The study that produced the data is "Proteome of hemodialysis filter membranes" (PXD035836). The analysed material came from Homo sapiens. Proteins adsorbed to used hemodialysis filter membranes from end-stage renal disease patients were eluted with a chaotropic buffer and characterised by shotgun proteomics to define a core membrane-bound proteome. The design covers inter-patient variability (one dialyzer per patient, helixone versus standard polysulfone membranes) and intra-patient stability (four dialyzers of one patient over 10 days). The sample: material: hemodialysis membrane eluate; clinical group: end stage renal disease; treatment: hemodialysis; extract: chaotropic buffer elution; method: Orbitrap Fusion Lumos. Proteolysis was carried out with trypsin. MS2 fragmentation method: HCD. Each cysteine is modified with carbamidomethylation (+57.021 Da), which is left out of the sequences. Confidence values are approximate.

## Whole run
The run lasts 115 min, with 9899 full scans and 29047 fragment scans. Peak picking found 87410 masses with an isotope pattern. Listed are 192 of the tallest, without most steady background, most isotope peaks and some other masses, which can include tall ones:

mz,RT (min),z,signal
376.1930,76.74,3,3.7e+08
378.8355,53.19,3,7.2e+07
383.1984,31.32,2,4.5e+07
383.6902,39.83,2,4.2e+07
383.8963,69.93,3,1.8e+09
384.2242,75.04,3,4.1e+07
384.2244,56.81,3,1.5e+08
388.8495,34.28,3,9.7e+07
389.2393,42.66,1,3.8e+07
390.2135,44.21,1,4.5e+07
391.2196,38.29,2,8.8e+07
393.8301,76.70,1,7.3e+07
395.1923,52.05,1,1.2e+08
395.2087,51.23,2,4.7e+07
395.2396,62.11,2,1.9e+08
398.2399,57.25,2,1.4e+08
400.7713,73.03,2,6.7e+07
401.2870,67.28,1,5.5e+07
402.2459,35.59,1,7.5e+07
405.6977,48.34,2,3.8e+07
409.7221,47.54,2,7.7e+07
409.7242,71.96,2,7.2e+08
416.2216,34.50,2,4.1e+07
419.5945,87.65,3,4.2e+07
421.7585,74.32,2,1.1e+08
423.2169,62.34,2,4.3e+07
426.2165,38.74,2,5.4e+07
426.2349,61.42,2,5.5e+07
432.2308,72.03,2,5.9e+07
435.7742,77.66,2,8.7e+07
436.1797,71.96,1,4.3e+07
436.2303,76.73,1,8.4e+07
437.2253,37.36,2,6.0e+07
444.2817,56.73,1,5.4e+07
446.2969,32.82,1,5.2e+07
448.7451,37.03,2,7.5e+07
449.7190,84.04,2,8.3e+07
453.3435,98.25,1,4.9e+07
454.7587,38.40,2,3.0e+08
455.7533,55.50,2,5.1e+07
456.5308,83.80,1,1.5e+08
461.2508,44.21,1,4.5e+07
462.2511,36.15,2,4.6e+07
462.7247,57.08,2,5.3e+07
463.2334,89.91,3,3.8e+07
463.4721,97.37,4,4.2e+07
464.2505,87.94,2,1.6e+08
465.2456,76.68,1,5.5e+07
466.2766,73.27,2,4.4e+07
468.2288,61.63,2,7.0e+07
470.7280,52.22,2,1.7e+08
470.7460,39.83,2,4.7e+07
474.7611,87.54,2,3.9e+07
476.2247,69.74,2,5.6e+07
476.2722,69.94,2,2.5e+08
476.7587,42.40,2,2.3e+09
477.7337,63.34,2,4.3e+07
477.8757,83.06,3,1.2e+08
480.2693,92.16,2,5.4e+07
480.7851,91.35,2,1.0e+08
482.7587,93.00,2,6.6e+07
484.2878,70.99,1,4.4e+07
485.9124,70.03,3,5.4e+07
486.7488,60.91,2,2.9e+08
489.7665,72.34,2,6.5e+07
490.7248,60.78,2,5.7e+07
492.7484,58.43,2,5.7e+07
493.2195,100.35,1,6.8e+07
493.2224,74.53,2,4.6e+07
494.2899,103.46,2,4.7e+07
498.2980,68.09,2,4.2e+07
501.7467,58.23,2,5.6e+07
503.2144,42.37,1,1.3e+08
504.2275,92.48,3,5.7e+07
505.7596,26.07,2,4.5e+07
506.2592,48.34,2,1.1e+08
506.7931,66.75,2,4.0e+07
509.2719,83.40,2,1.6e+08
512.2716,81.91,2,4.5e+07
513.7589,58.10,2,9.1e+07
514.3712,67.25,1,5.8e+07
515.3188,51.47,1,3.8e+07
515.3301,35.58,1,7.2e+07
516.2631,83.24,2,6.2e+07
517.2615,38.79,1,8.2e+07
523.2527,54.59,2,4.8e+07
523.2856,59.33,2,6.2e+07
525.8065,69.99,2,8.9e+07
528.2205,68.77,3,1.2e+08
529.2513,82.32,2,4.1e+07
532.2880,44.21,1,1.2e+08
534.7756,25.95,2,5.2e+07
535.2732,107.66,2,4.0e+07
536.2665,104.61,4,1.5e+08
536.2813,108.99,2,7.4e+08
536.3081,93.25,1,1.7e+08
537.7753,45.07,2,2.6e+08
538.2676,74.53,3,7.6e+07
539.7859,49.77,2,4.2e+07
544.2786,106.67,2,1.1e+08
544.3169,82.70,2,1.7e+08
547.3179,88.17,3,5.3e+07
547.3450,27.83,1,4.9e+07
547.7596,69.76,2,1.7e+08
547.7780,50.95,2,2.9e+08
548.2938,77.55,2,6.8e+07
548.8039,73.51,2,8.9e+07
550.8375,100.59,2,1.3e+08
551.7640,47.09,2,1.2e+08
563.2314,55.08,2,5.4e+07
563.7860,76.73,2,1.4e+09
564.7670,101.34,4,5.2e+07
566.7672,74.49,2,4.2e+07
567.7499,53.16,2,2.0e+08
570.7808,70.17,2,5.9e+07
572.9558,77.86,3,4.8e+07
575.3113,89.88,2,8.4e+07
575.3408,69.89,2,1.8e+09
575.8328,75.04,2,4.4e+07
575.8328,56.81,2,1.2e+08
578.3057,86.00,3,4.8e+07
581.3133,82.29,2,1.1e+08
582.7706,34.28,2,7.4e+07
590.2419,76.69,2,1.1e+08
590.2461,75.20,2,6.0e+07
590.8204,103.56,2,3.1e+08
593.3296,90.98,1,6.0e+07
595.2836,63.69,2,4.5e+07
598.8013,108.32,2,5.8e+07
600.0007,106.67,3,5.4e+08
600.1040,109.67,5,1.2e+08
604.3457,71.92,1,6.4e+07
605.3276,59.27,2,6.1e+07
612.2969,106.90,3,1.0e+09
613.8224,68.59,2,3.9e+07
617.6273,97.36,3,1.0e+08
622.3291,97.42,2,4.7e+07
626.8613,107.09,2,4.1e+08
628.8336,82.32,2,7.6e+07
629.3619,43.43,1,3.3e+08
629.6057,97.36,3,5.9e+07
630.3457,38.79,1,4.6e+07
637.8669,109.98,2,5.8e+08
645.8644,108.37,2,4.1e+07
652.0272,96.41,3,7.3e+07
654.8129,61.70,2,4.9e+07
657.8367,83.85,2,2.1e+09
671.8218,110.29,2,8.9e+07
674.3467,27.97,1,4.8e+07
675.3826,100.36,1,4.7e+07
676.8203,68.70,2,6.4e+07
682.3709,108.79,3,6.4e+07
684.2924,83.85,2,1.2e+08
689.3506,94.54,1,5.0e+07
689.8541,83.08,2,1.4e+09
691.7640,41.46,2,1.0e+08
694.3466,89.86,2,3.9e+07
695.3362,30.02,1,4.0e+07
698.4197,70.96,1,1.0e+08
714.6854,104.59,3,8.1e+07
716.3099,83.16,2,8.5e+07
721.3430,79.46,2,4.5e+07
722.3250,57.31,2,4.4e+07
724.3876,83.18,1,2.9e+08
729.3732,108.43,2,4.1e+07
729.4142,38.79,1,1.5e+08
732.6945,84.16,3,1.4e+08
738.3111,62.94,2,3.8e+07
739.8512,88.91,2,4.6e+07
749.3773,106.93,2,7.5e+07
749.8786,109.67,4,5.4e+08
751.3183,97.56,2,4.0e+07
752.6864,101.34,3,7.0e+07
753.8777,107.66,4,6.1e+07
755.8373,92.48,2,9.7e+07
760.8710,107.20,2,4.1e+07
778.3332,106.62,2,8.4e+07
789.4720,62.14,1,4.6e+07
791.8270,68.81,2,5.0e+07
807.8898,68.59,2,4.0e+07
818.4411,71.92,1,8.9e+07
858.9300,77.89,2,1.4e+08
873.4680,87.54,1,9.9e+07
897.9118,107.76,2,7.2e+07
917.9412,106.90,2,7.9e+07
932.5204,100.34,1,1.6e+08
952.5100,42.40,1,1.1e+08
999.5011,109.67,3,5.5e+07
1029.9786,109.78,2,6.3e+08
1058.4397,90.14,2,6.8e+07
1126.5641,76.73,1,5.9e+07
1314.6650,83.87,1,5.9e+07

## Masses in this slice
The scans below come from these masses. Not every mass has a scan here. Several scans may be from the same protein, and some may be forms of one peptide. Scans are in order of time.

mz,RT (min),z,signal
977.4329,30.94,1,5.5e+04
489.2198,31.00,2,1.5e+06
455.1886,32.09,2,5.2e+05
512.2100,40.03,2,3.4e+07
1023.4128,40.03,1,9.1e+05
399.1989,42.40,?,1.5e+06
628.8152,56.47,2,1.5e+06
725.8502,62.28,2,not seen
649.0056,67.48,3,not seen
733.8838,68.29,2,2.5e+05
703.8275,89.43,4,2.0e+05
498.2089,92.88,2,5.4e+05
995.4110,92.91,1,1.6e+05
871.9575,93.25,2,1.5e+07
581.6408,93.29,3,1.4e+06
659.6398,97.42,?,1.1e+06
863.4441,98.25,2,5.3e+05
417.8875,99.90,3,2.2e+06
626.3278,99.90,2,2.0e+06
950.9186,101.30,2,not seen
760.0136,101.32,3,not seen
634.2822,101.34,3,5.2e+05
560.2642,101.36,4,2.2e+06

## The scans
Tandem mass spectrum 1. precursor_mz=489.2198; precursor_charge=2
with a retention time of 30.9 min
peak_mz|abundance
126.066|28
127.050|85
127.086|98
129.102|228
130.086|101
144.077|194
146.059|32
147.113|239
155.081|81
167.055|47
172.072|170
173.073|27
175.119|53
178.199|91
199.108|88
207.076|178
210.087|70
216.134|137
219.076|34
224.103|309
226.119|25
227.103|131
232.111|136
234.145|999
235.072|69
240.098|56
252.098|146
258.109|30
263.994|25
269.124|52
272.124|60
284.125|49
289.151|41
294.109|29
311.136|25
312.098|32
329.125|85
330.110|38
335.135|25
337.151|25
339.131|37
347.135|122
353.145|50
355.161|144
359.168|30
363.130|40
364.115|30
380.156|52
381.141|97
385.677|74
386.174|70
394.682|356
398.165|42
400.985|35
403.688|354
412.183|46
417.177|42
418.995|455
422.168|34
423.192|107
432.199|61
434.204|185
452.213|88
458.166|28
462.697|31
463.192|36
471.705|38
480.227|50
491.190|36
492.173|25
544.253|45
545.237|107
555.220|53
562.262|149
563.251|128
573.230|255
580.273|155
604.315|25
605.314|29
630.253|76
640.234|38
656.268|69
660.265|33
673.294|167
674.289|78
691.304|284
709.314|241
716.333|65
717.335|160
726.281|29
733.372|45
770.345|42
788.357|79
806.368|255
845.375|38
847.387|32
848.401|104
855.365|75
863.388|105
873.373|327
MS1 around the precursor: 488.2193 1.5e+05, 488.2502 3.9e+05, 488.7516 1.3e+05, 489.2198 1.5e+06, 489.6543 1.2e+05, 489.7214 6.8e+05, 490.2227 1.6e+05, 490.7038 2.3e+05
Suggested sequence: NGPEQW[Dioxidation]SK, 0.90
Protein: Carbonic anhydrase 1 (CA1, P00915)
Annotated peaks: 234.145 is y2, 394.682 is y6-H2O++, 403.688 is y6++, 691.304 is y5-H2O, 573.230 is internal-PEQW[Dioxidation], 806.368 is y6, 709.314 is y5, 147.113 is y1, 129.102 is y1-H2O, 144.077 is a2, 434.204 is y3-H2O, 172.072 is b2, 580.273 is y4, 562.262 is y4-H2O, 252.098 is b3-NH3, 355.161 is y5++, 216.134 is y2-H2O, 227.103 is internal-PE, 563.251 is y4-NH3, 347.135 is internal-QW[Dioxidation], 423.192 is y7-H2O++, 863.388 is y7, 130.086 is y1-NH3, 127.086 is internal-GP-CO, 381.141 is b4-NH3, 199.108 is internal-PE-CO, 452.213 is y3, 155.081 is internal-GP, 788.357 is y6-H2O, 432.199 is y7++, 240.098 is internal-EQ-H2O, 380.156 is b4-H2O, 269.124 is b3, 284.125 is internal-GPE, 412.183 is internal-GPEQ, 398.165 is b4, 845.375 is y7-H2O, 660.265 is internal-PEQW[Dioxidation]S, 258.109 is internal-EQ, 726.281 is b6-H2O, 173.073 is b2 isotope

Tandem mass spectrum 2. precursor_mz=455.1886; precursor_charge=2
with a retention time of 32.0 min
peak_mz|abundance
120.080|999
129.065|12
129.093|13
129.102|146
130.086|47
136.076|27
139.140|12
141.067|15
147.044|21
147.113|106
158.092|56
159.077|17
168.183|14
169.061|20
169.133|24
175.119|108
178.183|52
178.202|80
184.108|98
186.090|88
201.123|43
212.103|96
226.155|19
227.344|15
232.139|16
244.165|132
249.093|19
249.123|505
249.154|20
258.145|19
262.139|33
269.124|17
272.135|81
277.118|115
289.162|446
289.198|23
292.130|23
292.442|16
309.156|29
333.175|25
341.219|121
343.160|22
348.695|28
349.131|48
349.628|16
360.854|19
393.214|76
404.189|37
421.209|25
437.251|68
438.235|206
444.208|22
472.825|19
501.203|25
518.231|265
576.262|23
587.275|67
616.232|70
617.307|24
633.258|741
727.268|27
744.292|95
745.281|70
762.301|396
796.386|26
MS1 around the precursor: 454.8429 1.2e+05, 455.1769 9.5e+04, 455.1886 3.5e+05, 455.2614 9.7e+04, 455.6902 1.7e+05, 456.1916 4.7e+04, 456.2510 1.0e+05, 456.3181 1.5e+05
Suggested sequence: FEDNDNR, 0.99
Protein: Carbonic anhydrase 1 (CA1, P00915)
Annotated peaks: 120.080 is immonium F, 633.258 is y5, 249.123 is a2, 289.162 is y2, 762.301 is y6, 518.231 is y4, 277.118 is b2, 175.119 is y1, 744.292 is y6-H2O, 272.135 is y2-NH3, 616.232 is y5-NH3, 745.281 is y6-NH3, 158.092 is y1-NH3, 404.189 is y3, 501.203 is y4-NH3

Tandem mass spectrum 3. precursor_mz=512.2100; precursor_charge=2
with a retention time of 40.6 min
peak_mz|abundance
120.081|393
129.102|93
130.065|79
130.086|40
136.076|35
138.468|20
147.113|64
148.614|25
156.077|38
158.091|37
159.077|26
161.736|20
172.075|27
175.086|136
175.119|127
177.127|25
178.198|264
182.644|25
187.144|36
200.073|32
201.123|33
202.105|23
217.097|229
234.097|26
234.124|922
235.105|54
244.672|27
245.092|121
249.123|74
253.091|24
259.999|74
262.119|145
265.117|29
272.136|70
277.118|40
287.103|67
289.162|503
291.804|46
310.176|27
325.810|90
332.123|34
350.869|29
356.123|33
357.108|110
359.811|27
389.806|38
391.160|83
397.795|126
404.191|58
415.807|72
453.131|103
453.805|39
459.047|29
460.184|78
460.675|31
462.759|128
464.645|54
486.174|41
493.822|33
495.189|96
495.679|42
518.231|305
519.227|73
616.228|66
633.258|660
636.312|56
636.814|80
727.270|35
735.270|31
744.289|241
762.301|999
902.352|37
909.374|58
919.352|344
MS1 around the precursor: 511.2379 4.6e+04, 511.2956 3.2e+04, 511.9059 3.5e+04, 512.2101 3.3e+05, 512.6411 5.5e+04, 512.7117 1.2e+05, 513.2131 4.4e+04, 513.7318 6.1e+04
Relative to scan 2, this peptide measures about 114.04 Da heavier. Shared peaks include scan 2's y1, y2, y3, y4, y5 and y6. Moved by the same mass: scan 2's b2 to 391.160 (b3 here).
Suggested sequence: NFEDNDNR, 0.99
Protein: Carbonic anhydrase 1 (CA1, P00915)
Annotated peaks: 762.301 is y6, 234.124 is a2, 633.258 is y5, 289.162 is y2, 120.081 is immonium F, 518.231 is y4, 744.289 is y6-H2O, 262.119 is b2, 175.119 is y1, 245.092 is b2-NH3, 391.160 is b3, 249.123 is internal-FE-CO, 272.136 is y2-NH3, 616.228 is y5-NH3, 404.191 is y3, 909.374 is y7, 277.118 is internal-FE, 158.091 is y1-NH3

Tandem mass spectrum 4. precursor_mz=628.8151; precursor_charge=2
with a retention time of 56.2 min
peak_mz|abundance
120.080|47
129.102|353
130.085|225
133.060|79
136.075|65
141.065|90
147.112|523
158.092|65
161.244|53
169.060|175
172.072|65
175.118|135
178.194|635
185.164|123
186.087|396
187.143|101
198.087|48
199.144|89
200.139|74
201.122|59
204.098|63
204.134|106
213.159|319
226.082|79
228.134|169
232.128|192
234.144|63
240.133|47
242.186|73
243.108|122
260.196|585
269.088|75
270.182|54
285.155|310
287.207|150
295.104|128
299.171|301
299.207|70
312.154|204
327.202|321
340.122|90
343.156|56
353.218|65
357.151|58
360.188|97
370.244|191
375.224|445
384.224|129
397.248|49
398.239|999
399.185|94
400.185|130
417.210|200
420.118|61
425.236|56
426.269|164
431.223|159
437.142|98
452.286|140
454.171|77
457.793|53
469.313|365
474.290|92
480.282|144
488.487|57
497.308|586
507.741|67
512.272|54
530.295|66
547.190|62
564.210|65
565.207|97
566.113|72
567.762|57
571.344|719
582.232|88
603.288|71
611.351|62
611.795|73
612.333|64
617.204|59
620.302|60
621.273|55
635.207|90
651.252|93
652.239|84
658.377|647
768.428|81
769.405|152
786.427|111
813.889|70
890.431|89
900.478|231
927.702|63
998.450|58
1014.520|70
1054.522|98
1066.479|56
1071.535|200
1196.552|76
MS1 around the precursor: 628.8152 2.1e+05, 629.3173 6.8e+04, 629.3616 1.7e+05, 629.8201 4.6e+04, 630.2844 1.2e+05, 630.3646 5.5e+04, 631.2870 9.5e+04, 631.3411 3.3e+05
Suggested sequence: ANGNNQSPVDIK, 0.99
Protein: Carbonic anhydrase 1 (CA1, P00915)
Annotated peaks: 571.344 is y5, 658.377 is y6, 260.196 is y2, 147.112 is y1, 375.224 is y3, 186.087 is b2, 129.102 is y1-H2O, 900.478 is y8, 130.085 is y1-NH3, 312.154 is internal-PVD, 1071.535 is y10, 169.060 is b2-NH3, 769.405 is y7-NH3, 243.108 is b3, 786.427 is y7, 1054.522 is y10-NH3, 399.185 is internal-SPVD, 474.290 is y4, 340.122 is b4-NH3, 582.232 is b6-NH3, 768.428 is y7-H2O, 226.082 is b3-NH3, 454.171 is b5-NH3, 242.186 is y2-H2O, 1014.520 is y9, 158.092 is a2, 620.302 is parent-NH3++, 357.151 is b4, 425.236 is internal-PVDI

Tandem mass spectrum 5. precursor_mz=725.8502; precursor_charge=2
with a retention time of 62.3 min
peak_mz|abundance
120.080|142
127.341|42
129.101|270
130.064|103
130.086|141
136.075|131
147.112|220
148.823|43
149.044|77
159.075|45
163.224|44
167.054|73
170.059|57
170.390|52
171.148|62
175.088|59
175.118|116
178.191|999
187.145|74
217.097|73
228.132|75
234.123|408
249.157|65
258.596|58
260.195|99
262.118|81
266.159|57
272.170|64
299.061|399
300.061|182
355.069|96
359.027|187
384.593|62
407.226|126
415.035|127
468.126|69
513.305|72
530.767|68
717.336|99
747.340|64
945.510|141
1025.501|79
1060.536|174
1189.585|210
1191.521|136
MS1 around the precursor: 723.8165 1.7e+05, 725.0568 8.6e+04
Compared with scan 3, this peptide measures about 427.28 Da heavier. The peaks in common include scan 3's b2. Moved by the same mass: scan 3's y4 to 945.510 (y8 here), y5 to 1060.536 (y9 here), y6 to 1189.585 (y10 here).
Suggested sequence: NFEDNDNRSVLK, 0.80
Protein: Carbonic anhydrase 1 (CA1, P00915), if the peptide is right
Annotated peaks: 234.123 is a2, 129.101 is y1-H2O, 147.112 is y1, 1189.585 is y10, 1060.536 is y9, 120.080 is immonium F, 945.510 is y8, 130.086 is y1-NH3, 1191.521 is b10, 407.226 is y7-H2O++, 260.195 is y2, 717.336 is parent-NH3++, 262.118 is b2, 530.767 is y9++

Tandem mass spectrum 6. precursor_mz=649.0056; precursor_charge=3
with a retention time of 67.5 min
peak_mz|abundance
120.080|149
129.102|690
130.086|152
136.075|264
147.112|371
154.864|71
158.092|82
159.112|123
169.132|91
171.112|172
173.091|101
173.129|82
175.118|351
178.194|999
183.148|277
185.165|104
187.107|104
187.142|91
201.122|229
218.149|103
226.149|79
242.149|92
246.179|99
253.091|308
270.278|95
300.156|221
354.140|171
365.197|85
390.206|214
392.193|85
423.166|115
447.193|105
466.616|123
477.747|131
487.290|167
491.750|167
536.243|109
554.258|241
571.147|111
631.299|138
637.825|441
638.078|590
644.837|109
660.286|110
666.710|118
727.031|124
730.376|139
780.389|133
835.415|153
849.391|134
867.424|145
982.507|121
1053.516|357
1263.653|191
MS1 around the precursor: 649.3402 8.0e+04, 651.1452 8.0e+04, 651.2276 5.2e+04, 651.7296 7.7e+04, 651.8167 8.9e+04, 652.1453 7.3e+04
Suggested sequence: HDTSLKPISVSYNP[Oxidation]ATAK, 0.30
Protein: Carbonic anhydrase 1 (CA1, P00915), if the peptide is right
Annotated peaks: 129.102 is y1-H2O, 147.112 is y1, 1053.516 is y10, 253.091 is b2, 136.075 is immonium Y, 554.258 is b5, 201.122 is y2-NH3, 300.156 is y6-H2O++, 390.206 is b7++, 1263.653 is y12, 354.140 is b3, 130.086 is y1-NH3, 867.424 is y8, 780.389 is y7, 423.166 is b4-H2O, 536.243 is b5-H2O, 187.107 is y4-NH3++, 218.149 is y2

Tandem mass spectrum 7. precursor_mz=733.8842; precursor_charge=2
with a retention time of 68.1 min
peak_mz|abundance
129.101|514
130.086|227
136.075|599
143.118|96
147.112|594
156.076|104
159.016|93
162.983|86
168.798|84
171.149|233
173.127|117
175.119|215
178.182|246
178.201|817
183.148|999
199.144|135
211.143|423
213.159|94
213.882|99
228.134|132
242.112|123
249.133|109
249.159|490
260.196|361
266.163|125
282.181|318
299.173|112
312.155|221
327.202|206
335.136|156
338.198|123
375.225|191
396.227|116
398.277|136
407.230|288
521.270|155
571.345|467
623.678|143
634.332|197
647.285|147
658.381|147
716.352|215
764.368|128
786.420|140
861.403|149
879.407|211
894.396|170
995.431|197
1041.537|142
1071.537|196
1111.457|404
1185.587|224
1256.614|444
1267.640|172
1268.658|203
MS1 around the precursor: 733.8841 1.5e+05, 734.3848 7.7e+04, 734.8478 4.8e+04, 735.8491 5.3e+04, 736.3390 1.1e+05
Against scan 4, the neutral mass is about 210.14 Da heavier. The peaks in common include scan 4's y1, y2, y3, y5, y6, y7 and y10. Moved by the same mass: that scan's b2 to 396.227 (b4 here).
Suggested sequence: PIANGNNQSPVDIK, 0.99
Protein: Carbonic anhydrase 1 (CA1, P00915)
Annotated peaks: 183.148 is a2, 147.112 is y1, 129.101 is y1-H2O, 571.345 is y5, 1256.614 is y12, 211.143 is b2, 260.196 is y2, 282.181 is b3, 130.086 is y1-NH3, 1185.587 is y11, 312.155 is internal-PVD, 879.407 is b9-NH3, 1071.537 is y10, 375.225 is y3, 658.381 is y6, 786.420 is y7, 396.227 is b4, 299.173 is internal-IAN

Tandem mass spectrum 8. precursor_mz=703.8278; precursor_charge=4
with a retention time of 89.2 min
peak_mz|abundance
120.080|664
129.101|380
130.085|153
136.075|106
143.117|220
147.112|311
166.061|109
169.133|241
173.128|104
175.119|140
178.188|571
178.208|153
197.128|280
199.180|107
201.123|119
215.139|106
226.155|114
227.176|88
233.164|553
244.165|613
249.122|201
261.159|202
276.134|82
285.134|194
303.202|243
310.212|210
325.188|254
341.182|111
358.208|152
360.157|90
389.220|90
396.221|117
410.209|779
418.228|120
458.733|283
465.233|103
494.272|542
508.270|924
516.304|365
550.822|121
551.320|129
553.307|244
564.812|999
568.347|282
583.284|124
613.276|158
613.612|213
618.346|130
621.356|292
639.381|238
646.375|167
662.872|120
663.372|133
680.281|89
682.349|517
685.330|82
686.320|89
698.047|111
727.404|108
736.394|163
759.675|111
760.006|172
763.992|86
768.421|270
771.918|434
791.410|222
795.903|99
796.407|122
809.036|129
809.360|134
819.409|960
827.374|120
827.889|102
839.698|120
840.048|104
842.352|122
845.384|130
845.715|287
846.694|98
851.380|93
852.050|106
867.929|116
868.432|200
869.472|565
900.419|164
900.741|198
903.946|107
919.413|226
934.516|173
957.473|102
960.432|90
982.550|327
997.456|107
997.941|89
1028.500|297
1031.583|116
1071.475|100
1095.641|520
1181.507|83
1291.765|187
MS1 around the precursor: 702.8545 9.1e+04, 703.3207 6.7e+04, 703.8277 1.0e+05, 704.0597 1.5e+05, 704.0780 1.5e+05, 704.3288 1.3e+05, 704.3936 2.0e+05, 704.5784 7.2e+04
Suggested sequence: LFQFHFHW[Oxidation]GSTNEHGSEHTVDGVK, 0.70
Protein: Carbonic anhydrase 1 (CA1, P00915), if the peptide is right
Annotated peaks: 120.080 is immonium F, 233.164 is a2, 129.101 is y1-H2O, 147.112 is y1, 1028.500 is y10, 303.202 is y3, 919.413 is y17-H2O++, 261.159 is b2, 760.006 is y20+++ isotope, 900.419 is y23+++, 130.085 is y1-NH3, 618.346 is y6, 583.284 is y11++, 418.228 is y4, 827.374 is y16++, 759.675 is y20+++, 957.473 is b7, 851.380 is y22+++, 389.220 is b3

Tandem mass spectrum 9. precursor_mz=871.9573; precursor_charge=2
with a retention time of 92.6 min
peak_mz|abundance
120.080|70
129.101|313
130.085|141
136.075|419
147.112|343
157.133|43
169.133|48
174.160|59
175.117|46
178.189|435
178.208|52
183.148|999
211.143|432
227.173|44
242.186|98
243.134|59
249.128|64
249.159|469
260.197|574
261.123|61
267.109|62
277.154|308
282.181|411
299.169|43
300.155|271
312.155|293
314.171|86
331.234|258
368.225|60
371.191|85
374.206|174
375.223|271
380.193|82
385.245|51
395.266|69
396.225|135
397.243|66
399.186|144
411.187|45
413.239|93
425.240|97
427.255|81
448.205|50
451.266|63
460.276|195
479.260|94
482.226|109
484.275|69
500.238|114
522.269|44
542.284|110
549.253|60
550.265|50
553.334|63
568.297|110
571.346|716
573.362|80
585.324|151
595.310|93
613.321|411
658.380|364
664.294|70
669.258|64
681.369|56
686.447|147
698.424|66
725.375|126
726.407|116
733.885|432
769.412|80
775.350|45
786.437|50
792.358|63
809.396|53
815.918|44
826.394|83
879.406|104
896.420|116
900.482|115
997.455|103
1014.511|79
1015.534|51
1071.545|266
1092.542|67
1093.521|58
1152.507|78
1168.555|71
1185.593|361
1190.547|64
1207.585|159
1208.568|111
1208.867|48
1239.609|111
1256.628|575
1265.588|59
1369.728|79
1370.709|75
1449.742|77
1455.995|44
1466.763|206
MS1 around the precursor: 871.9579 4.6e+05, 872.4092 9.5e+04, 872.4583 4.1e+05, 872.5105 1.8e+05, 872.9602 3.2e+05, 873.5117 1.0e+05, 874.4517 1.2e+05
Relative to scan 7, this peptide measures about 276.15 Da heavier. The peaks in common include scan 7's y2, y3, y5, y6, y7, y10, y11 and y12.
Suggested sequence: LYPIANGNNQSPVDIK, 0.99
Protein: Carbonic anhydrase 1 (CA1, P00915)
Annotated peaks: 183.148 is internal-PI-CO, 571.346 is y5, 1256.628 is y12, 260.197 is y2, 249.159 is a2, 733.885 is y14++, 211.143 is internal-PI, 136.075 is immonium Y, 282.181 is internal-PIA, 658.380 is y6, 1185.593 is y11, 147.112 is y1, 129.101 is y1-H2O, 277.154 is b2, 312.155 is internal-PVD, 375.223 is y3, 1071.545 is y10, 1466.763 is y14, 374.206 is b3, 399.186 is internal-SPVD, 130.085 is y1-NH3, 396.225 is internal-PIAN, 725.375 is y14-NH3++, 900.482 is y8, 1239.609 is y12-NH3, 242.186 is y2-H2O, 425.240 is internal-PVDI, 769.412 is y7-NH3, 1014.511 is y9, 1369.728 is y13, 1449.742 is y14-NH3, 1168.555 is y11-NH3, 553.334 is y5-H2O, 261.123 is internal-YP, 786.437 is y7, 299.169 is internal-IAN

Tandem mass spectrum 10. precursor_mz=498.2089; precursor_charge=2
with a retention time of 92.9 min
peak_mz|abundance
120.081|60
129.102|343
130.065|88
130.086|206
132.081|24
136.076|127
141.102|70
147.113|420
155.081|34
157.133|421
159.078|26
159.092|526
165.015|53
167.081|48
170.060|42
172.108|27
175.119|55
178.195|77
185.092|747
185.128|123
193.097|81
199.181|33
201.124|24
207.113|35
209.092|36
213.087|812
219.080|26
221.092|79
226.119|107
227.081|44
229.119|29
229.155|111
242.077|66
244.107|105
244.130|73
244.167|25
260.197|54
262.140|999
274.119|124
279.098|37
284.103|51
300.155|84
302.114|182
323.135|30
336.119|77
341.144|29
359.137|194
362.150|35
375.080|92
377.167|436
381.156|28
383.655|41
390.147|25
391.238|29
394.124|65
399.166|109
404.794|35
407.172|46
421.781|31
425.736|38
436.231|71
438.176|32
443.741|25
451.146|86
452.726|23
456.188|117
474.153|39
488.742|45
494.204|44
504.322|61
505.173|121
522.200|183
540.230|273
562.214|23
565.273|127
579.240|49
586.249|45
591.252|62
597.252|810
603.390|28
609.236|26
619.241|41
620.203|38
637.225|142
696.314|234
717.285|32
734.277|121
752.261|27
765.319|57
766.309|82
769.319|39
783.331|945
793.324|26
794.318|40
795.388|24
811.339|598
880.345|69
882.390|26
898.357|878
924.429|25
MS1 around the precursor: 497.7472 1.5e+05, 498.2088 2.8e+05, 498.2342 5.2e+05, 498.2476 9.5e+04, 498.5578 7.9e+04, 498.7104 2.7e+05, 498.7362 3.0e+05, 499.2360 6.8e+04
Suggested sequence: PDWGYDDK, 0.99
Protein: Carbonic anhydrase 1 (CA1, P00915)
Annotated peaks: 262.140 is y2, 783.331 is y6, 898.357 is y7, 213.087 is b2, 597.252 is y5, 185.092 is a2, 159.092 is immonium W, 377.167 is y3, 147.113 is y1, 129.102 is y1-H2O, 540.230 is y4, 130.086 is y1-NH3, 359.137 is internal-DWG, 522.200 is internal-DWGY, 302.114 is internal-DW, 136.076 is immonium Y, 274.119 is internal-DW-CO, 734.277 is b6, 456.188 is b4, 399.166 is b3, 244.107 is internal-WG, 451.146 is internal-GYDD, 766.309 is y6-NH3, 193.097 is internal-GY-CO, 221.092 is internal-GY, 336.119 is internal-GYD, 244.130 is y2-H2O, 880.345 is y7-H2O, 394.124 is internal-YDD, 765.319 is y6-H2O, 579.240 is y5-H2O, 407.172 is internal-WGY, 383.655 is y6-NH3++, 279.098 is internal-YD, 438.176 is b4-H2O, 381.156 is b3-H2O

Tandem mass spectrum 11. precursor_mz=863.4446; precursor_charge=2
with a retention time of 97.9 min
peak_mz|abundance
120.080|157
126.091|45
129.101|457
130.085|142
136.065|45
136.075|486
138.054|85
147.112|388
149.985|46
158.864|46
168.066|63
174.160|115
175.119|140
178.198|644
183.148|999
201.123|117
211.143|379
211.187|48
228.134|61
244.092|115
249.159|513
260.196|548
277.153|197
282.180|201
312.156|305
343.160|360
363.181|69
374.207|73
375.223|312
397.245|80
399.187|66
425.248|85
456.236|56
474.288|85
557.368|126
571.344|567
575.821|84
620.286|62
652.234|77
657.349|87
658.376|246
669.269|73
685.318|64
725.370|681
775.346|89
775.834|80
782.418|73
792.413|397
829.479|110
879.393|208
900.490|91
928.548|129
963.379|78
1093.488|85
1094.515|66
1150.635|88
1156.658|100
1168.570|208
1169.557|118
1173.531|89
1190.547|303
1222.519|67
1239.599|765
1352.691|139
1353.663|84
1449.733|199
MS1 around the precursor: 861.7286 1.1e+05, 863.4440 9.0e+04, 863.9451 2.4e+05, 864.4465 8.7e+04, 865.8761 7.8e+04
Suggested sequence: LYPIAN[Ammonia-loss]GNNQSPVDIK, 0.30; or LYPIANGN[Ammonia-loss]NQSPVDIK, 0.30; or LYPIANGNN[Ammonia-loss]QSPVDIK, 0.10; or LYPIANGNNQ[Ammonia-loss]SPVDIK, 0.05
Protein: Carbonic anhydrase 1 (CA1, P00915), if the peptide is right
Annotated peaks (first sequence): 183.148 is internal-PI-CO, 1239.599 is y12, 725.370 is y14++, 571.344 is y5, 260.196 is y2, 249.159 is a2, 136.075 is immonium Y, 129.101 is y1-H2O, 147.112 is y1, 211.143 is internal-PI, 375.223 is y3, 312.156 is internal-PVD, 658.376 is y6, 1168.570 is y11, 282.180 is internal-PIA, 1449.733 is y14, 277.153 is b2, 130.085 is y1-NH3, 1352.691 is y13, 900.490 is y8, 474.288 is y4, 374.207 is b3, 399.187 is internal-SPVD

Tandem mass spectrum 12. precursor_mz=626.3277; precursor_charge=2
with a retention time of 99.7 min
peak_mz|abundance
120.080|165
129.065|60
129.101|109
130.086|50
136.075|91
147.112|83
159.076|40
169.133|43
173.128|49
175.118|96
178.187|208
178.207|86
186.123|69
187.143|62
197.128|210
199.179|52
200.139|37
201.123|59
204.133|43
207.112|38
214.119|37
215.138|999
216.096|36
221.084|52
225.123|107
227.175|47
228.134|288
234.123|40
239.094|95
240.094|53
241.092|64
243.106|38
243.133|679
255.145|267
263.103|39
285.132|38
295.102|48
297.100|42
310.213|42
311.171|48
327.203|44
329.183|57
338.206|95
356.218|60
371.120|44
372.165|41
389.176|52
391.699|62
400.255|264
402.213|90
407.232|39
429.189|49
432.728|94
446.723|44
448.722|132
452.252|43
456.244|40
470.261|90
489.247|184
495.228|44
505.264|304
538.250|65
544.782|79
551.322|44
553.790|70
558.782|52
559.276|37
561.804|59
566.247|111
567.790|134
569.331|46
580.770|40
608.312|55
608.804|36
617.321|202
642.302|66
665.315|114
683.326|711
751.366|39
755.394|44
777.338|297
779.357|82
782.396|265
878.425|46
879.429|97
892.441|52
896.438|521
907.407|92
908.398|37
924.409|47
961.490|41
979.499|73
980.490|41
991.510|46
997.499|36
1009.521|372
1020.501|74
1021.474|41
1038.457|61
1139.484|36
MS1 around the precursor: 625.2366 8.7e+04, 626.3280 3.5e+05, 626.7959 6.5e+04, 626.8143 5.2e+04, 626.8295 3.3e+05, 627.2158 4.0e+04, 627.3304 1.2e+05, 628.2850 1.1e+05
Suggested sequence: EIINVGHSFHV, 0.99
Protein: Carbonic anhydrase 1 (CA1, P00915)
Annotated peaks: 215.138 is a2, 683.326 is y6, 243.133 is b2, 896.438 is y8, 1009.521 is y9, 505.264 is y9++, 228.134 is internal-IN, 255.145 is y2, 782.396 is y7, 617.321 is parent-H2O++, 489.247 is y4, 120.080 is immonium F, 567.790 is b10++, 448.722 is y8++, 665.315 is y6-H2O, 225.123 is b2-H2O, 338.206 is b3-H2O, 470.261 is b4, 402.213 is y3, 979.499 is b9-H2O, 186.123 is internal-NV-CO, 391.699 is y7++, 356.218 is b3, 561.804 is y10++, 199.179 is internal-II-CO, 558.782 is b10-H2O++, 429.189 is internal-GHSF, 227.175 is internal-II, 569.331 is b5, 878.425 is y8-H2O, 991.510 is y9-H2O, 327.203 is internal-INV, 551.322 is b5-H2O, 452.252 is b4-H2O, 980.490 is b9-NH3, 372.165 is internal-HSF, 285.132 is internal-FH, 214.119 is internal-NV, 559.276 is b10-NH3++, 200.139 is internal-IN-CO, 997.499 is b9

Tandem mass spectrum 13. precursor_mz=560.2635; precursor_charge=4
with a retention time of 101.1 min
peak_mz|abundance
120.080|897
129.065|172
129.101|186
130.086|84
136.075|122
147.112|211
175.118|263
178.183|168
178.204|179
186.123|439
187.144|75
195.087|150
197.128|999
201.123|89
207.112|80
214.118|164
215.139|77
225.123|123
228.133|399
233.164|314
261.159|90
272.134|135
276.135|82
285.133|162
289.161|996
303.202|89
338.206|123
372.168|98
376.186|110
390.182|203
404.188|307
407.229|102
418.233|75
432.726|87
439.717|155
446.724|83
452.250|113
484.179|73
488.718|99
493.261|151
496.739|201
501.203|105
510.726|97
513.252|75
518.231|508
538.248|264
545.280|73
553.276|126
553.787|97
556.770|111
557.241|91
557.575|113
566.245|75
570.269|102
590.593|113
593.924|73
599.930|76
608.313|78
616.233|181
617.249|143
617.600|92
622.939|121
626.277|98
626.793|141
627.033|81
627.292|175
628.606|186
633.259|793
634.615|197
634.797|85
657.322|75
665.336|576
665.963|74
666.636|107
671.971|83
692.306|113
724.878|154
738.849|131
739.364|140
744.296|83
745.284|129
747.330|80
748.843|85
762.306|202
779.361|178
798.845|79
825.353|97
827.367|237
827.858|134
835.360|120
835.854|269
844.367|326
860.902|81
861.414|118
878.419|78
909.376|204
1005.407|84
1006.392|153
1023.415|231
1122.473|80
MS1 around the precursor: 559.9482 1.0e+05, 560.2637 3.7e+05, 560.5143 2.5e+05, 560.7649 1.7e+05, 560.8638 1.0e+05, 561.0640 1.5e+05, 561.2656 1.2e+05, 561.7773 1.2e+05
Relative to scan 3, this peptide measures about 1214.62 Da heavier. Recurring here: that scan's y1, y2, y3, y4, y5, y6 and y7.
Suggested sequence: [Glu->pyro-Glu]-EIINVGHSFHVNFEDNDNR, 0.75
Protein: Carbonic anhydrase 1 (CA1, P00915), if the peptide is right
Annotated peaks: 197.128 is a2, 289.161 is y2, 120.080 is immonium F, 633.259 is y5, 665.336 is b12++, 518.231 is y4, 186.123 is internal-NV-CO, 228.133 is internal-IN, 844.367 is y14++, 404.188 is y3, 835.854 is y14-NH3++, 175.118 is y1, 1023.415 is y8, 909.376 is y7, 762.306 is y6, 616.233 is y5-NH3, 214.118 is internal-NV, 285.133 is internal-FH, 1006.392 is y8-NH3, 195.087 is internal-GH, 272.134 is y2-NH3, 745.284 is y6-NH3, 225.123 is b2, 338.206 is b3, 835.360 is y14-H2O++, 452.250 is b4, 501.203 is y4-NH3, 372.168 is internal-HSF, 1005.407 is y8-H2O, 671.971 is y17+++, 744.296 is y6-H2O, 860.902 is b15++, 207.112 is b2-H2O, 747.330 is y12++, 1122.473 is y9, 608.313 is b11++

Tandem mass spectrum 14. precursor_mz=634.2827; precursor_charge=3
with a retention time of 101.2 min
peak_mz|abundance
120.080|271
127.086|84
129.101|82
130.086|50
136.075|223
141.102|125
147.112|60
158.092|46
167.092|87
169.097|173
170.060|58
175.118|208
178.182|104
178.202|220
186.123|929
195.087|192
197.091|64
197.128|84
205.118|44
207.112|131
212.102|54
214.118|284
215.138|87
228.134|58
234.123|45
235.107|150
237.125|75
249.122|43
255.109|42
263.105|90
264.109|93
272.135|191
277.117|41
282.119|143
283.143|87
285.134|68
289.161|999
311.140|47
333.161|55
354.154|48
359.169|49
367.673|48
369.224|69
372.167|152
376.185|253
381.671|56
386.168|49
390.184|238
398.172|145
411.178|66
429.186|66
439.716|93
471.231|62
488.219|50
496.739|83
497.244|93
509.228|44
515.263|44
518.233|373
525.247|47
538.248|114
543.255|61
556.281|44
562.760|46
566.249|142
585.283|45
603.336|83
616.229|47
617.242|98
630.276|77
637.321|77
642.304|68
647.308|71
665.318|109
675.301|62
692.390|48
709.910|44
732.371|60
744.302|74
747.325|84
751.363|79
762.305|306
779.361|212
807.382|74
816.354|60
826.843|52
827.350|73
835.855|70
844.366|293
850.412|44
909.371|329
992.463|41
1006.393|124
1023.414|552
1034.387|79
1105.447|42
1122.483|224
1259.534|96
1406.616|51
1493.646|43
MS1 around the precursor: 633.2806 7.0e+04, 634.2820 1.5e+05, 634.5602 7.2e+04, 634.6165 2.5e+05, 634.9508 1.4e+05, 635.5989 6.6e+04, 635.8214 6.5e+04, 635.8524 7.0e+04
Relative to scan 3, the neutral mass is about 877.42 Da heavier. The peaks in common include scan 3's y1, y2, y4, y6 and y7.
Suggested sequence: NVGHSFHVNFEDNDNR, 0.99
Protein: Carbonic anhydrase 1 (CA1, P00915)
Annotated peaks: 289.161 is y2, 186.123 is a2, 1023.414 is y8, 518.233 is y4, 909.371 is y7, 762.305 is y6, 844.366 is y14++, 214.118 is b2, 120.080 is immonium F, 390.184 is b7++, 1122.483 is y9, 779.361 is b7, 175.118 is y1, 195.087 is internal-GH, 272.135 is y2-NH3, 372.167 is internal-HSF, 235.107 is internal-SF, 282.119 is internal-GHS, 207.112 is internal-SF-CO, 1006.393 is y8-NH3, 1259.534 is y10, 264.109 is internal-GHS-H2O, 439.716 is b8++, 497.244 is b9++ isotope, 167.092 is internal-GH-CO, 747.325 is y12++, 496.739 is b9++, 751.363 is a7, 630.276 is y10++, 835.855 is y14-NH3++, 642.304 is b6, 285.134 is internal-FH, 429.186 is internal-GHSF, 197.091 is b2-NH3, 381.671 is b7-NH3++, 1406.616 is y11, 354.154 is internal-HSF-H2O, 616.229 is y5-NH3, 158.092 is y1-NH3, 509.228 is internal-HSFH, 1493.646 is y12, 249.122 is internal-FE-CO, 1105.447 is y9-NH3, 992.463 is b9, 277.117 is internal-FE

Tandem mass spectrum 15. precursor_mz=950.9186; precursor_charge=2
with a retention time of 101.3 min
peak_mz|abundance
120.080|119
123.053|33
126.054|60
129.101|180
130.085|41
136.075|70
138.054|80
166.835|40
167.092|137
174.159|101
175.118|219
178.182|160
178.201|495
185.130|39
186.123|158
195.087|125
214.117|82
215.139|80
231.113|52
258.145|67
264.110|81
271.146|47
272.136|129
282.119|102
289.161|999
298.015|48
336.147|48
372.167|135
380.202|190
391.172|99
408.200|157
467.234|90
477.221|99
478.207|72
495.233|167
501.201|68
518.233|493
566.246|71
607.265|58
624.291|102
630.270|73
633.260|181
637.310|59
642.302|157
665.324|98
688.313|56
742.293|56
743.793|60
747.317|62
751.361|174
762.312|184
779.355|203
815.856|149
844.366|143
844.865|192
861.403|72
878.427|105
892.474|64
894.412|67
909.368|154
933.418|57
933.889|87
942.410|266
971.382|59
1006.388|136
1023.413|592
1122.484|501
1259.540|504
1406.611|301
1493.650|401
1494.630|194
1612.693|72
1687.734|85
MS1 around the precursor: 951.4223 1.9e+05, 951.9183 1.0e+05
The same neutral mass as scan 14, in a different charge state and at about the same time. The peaks in common include scan 14's y8, y9, y10, y10++, y11, y12, y12++ and y14++.
Suggested sequence: NVGHSFHVNFEDNDNR, 0.99
Protein: Carbonic anhydrase 1 (CA1, P00915)
Annotated peaks: 289.161 is y2, 1023.413 is y8, 1259.540 is y10, 1122.484 is y9, 518.233 is y4, 1493.650 is y12, 1406.611 is y11, 942.410 is parent-NH3++, 175.118 is y1, 779.355 is b7, 844.865 is y14++ isotope, 380.202 is a4, 762.312 is y6, 633.260 is y5, 751.361 is a7, 495.233 is b5, 186.123 is a2, 408.200 is b4, 642.302 is b6, 909.368 is y7, 815.856 is y13++, 844.366 is y14++, 167.092 is internal-GH-CO, 1006.388 is y8-NH3, 372.167 is internal-HSF, 272.136 is y2-NH3, 195.087 is internal-GH, 120.080 is immonium F, 878.427 is b8, 624.291 is b6-H2O, 282.119 is internal-GHS, 391.172 is b4-NH3, 477.221 is b5-H2O, 467.234 is a5, 1687.734 is y14, 214.117 is b2, 264.110 is internal-GHS-H2O, 630.270 is y10++, 478.207 is b5-NH3, 861.403 is b8-NH3, 1612.693 is b14, 501.201 is y4-NH3, 747.317 is y12++

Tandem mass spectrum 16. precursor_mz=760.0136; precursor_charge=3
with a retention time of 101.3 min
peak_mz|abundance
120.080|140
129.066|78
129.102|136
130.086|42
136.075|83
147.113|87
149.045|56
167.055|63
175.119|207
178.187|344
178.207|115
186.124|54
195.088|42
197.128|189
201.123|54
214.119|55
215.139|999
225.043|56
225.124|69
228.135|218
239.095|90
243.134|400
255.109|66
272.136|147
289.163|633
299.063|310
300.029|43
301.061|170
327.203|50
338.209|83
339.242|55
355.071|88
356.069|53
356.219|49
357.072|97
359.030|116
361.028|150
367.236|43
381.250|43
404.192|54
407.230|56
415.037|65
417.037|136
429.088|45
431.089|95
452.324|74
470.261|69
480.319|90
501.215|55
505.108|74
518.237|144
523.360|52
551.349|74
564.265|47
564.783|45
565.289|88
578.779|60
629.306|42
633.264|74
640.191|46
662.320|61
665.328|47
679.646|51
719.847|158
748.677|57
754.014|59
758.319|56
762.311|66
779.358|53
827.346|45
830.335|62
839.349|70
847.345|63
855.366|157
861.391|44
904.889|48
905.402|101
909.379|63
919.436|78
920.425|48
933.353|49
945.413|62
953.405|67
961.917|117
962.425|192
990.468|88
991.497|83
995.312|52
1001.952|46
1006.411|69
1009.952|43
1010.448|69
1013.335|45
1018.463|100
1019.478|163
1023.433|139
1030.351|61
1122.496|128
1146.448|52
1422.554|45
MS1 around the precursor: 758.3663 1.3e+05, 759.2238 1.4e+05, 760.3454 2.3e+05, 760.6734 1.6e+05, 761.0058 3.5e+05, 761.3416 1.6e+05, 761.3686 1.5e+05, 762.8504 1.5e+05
Suggested sequence: no reliable match

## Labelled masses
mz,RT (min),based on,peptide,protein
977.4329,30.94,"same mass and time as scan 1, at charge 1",NGPEQW[Dioxidation]SK,CA1
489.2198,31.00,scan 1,NGPEQW[Dioxidation]SK,CA1
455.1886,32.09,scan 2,FEDNDNR,CA1
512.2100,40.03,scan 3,NFEDNDNR,CA1
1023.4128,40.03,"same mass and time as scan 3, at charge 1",NFEDNDNR,CA1
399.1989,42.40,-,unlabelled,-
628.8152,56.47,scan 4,ANGNNQSPVDIK,CA1
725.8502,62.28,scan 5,NFEDNDNRSVLK (uncertain),"CA1, if the peptide is right"
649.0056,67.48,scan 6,HDTSLKPISVSYNP[Oxidation]ATAK (only a guess),"CA1, if the peptide is right"
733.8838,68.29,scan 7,PIANGNNQSPVDIK,CA1
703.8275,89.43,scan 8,LFQFHFHW[Oxidation]GSTNEHGSEHTVDGVK (uncertain),"CA1, if the peptide is right"
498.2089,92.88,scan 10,PDWGYDDK,CA1
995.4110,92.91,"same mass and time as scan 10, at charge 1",PDWGYDDK,CA1
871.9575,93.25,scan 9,LYPIANGNNQSPVDIK,CA1
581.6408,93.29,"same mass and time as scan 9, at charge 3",LYPIANGNNQSPVDIK,CA1
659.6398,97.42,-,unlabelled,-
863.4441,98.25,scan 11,LYPIAN[Ammonia-loss]GNNQSPVDIK (only a guess),"CA1, if the peptide is right"
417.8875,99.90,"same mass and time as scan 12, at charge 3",EIINVGHSFHV,CA1
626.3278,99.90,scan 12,EIINVGHSFHV,CA1
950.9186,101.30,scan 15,NVGHSFHVNFEDNDNR,CA1
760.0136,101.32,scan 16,unlabelled,-
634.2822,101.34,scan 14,NVGHSFHVNFEDNDNR,CA1
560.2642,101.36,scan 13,[Glu->pyro-Glu]-EIINVGHSFHVNFEDNDNR (uncertain),"CA1, if the peptide is right"

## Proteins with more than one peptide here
- Scans 1, 2, 3, 4, 7, 9, 10, 12, 14 and 15: 9 peptides of Carbonic anhydrase 1 (CA1, P00915). These scans cover residues 4-35 and 59-77 of its 261 residues. Scans 5, 6, 8, 11 and 13 may belong here too.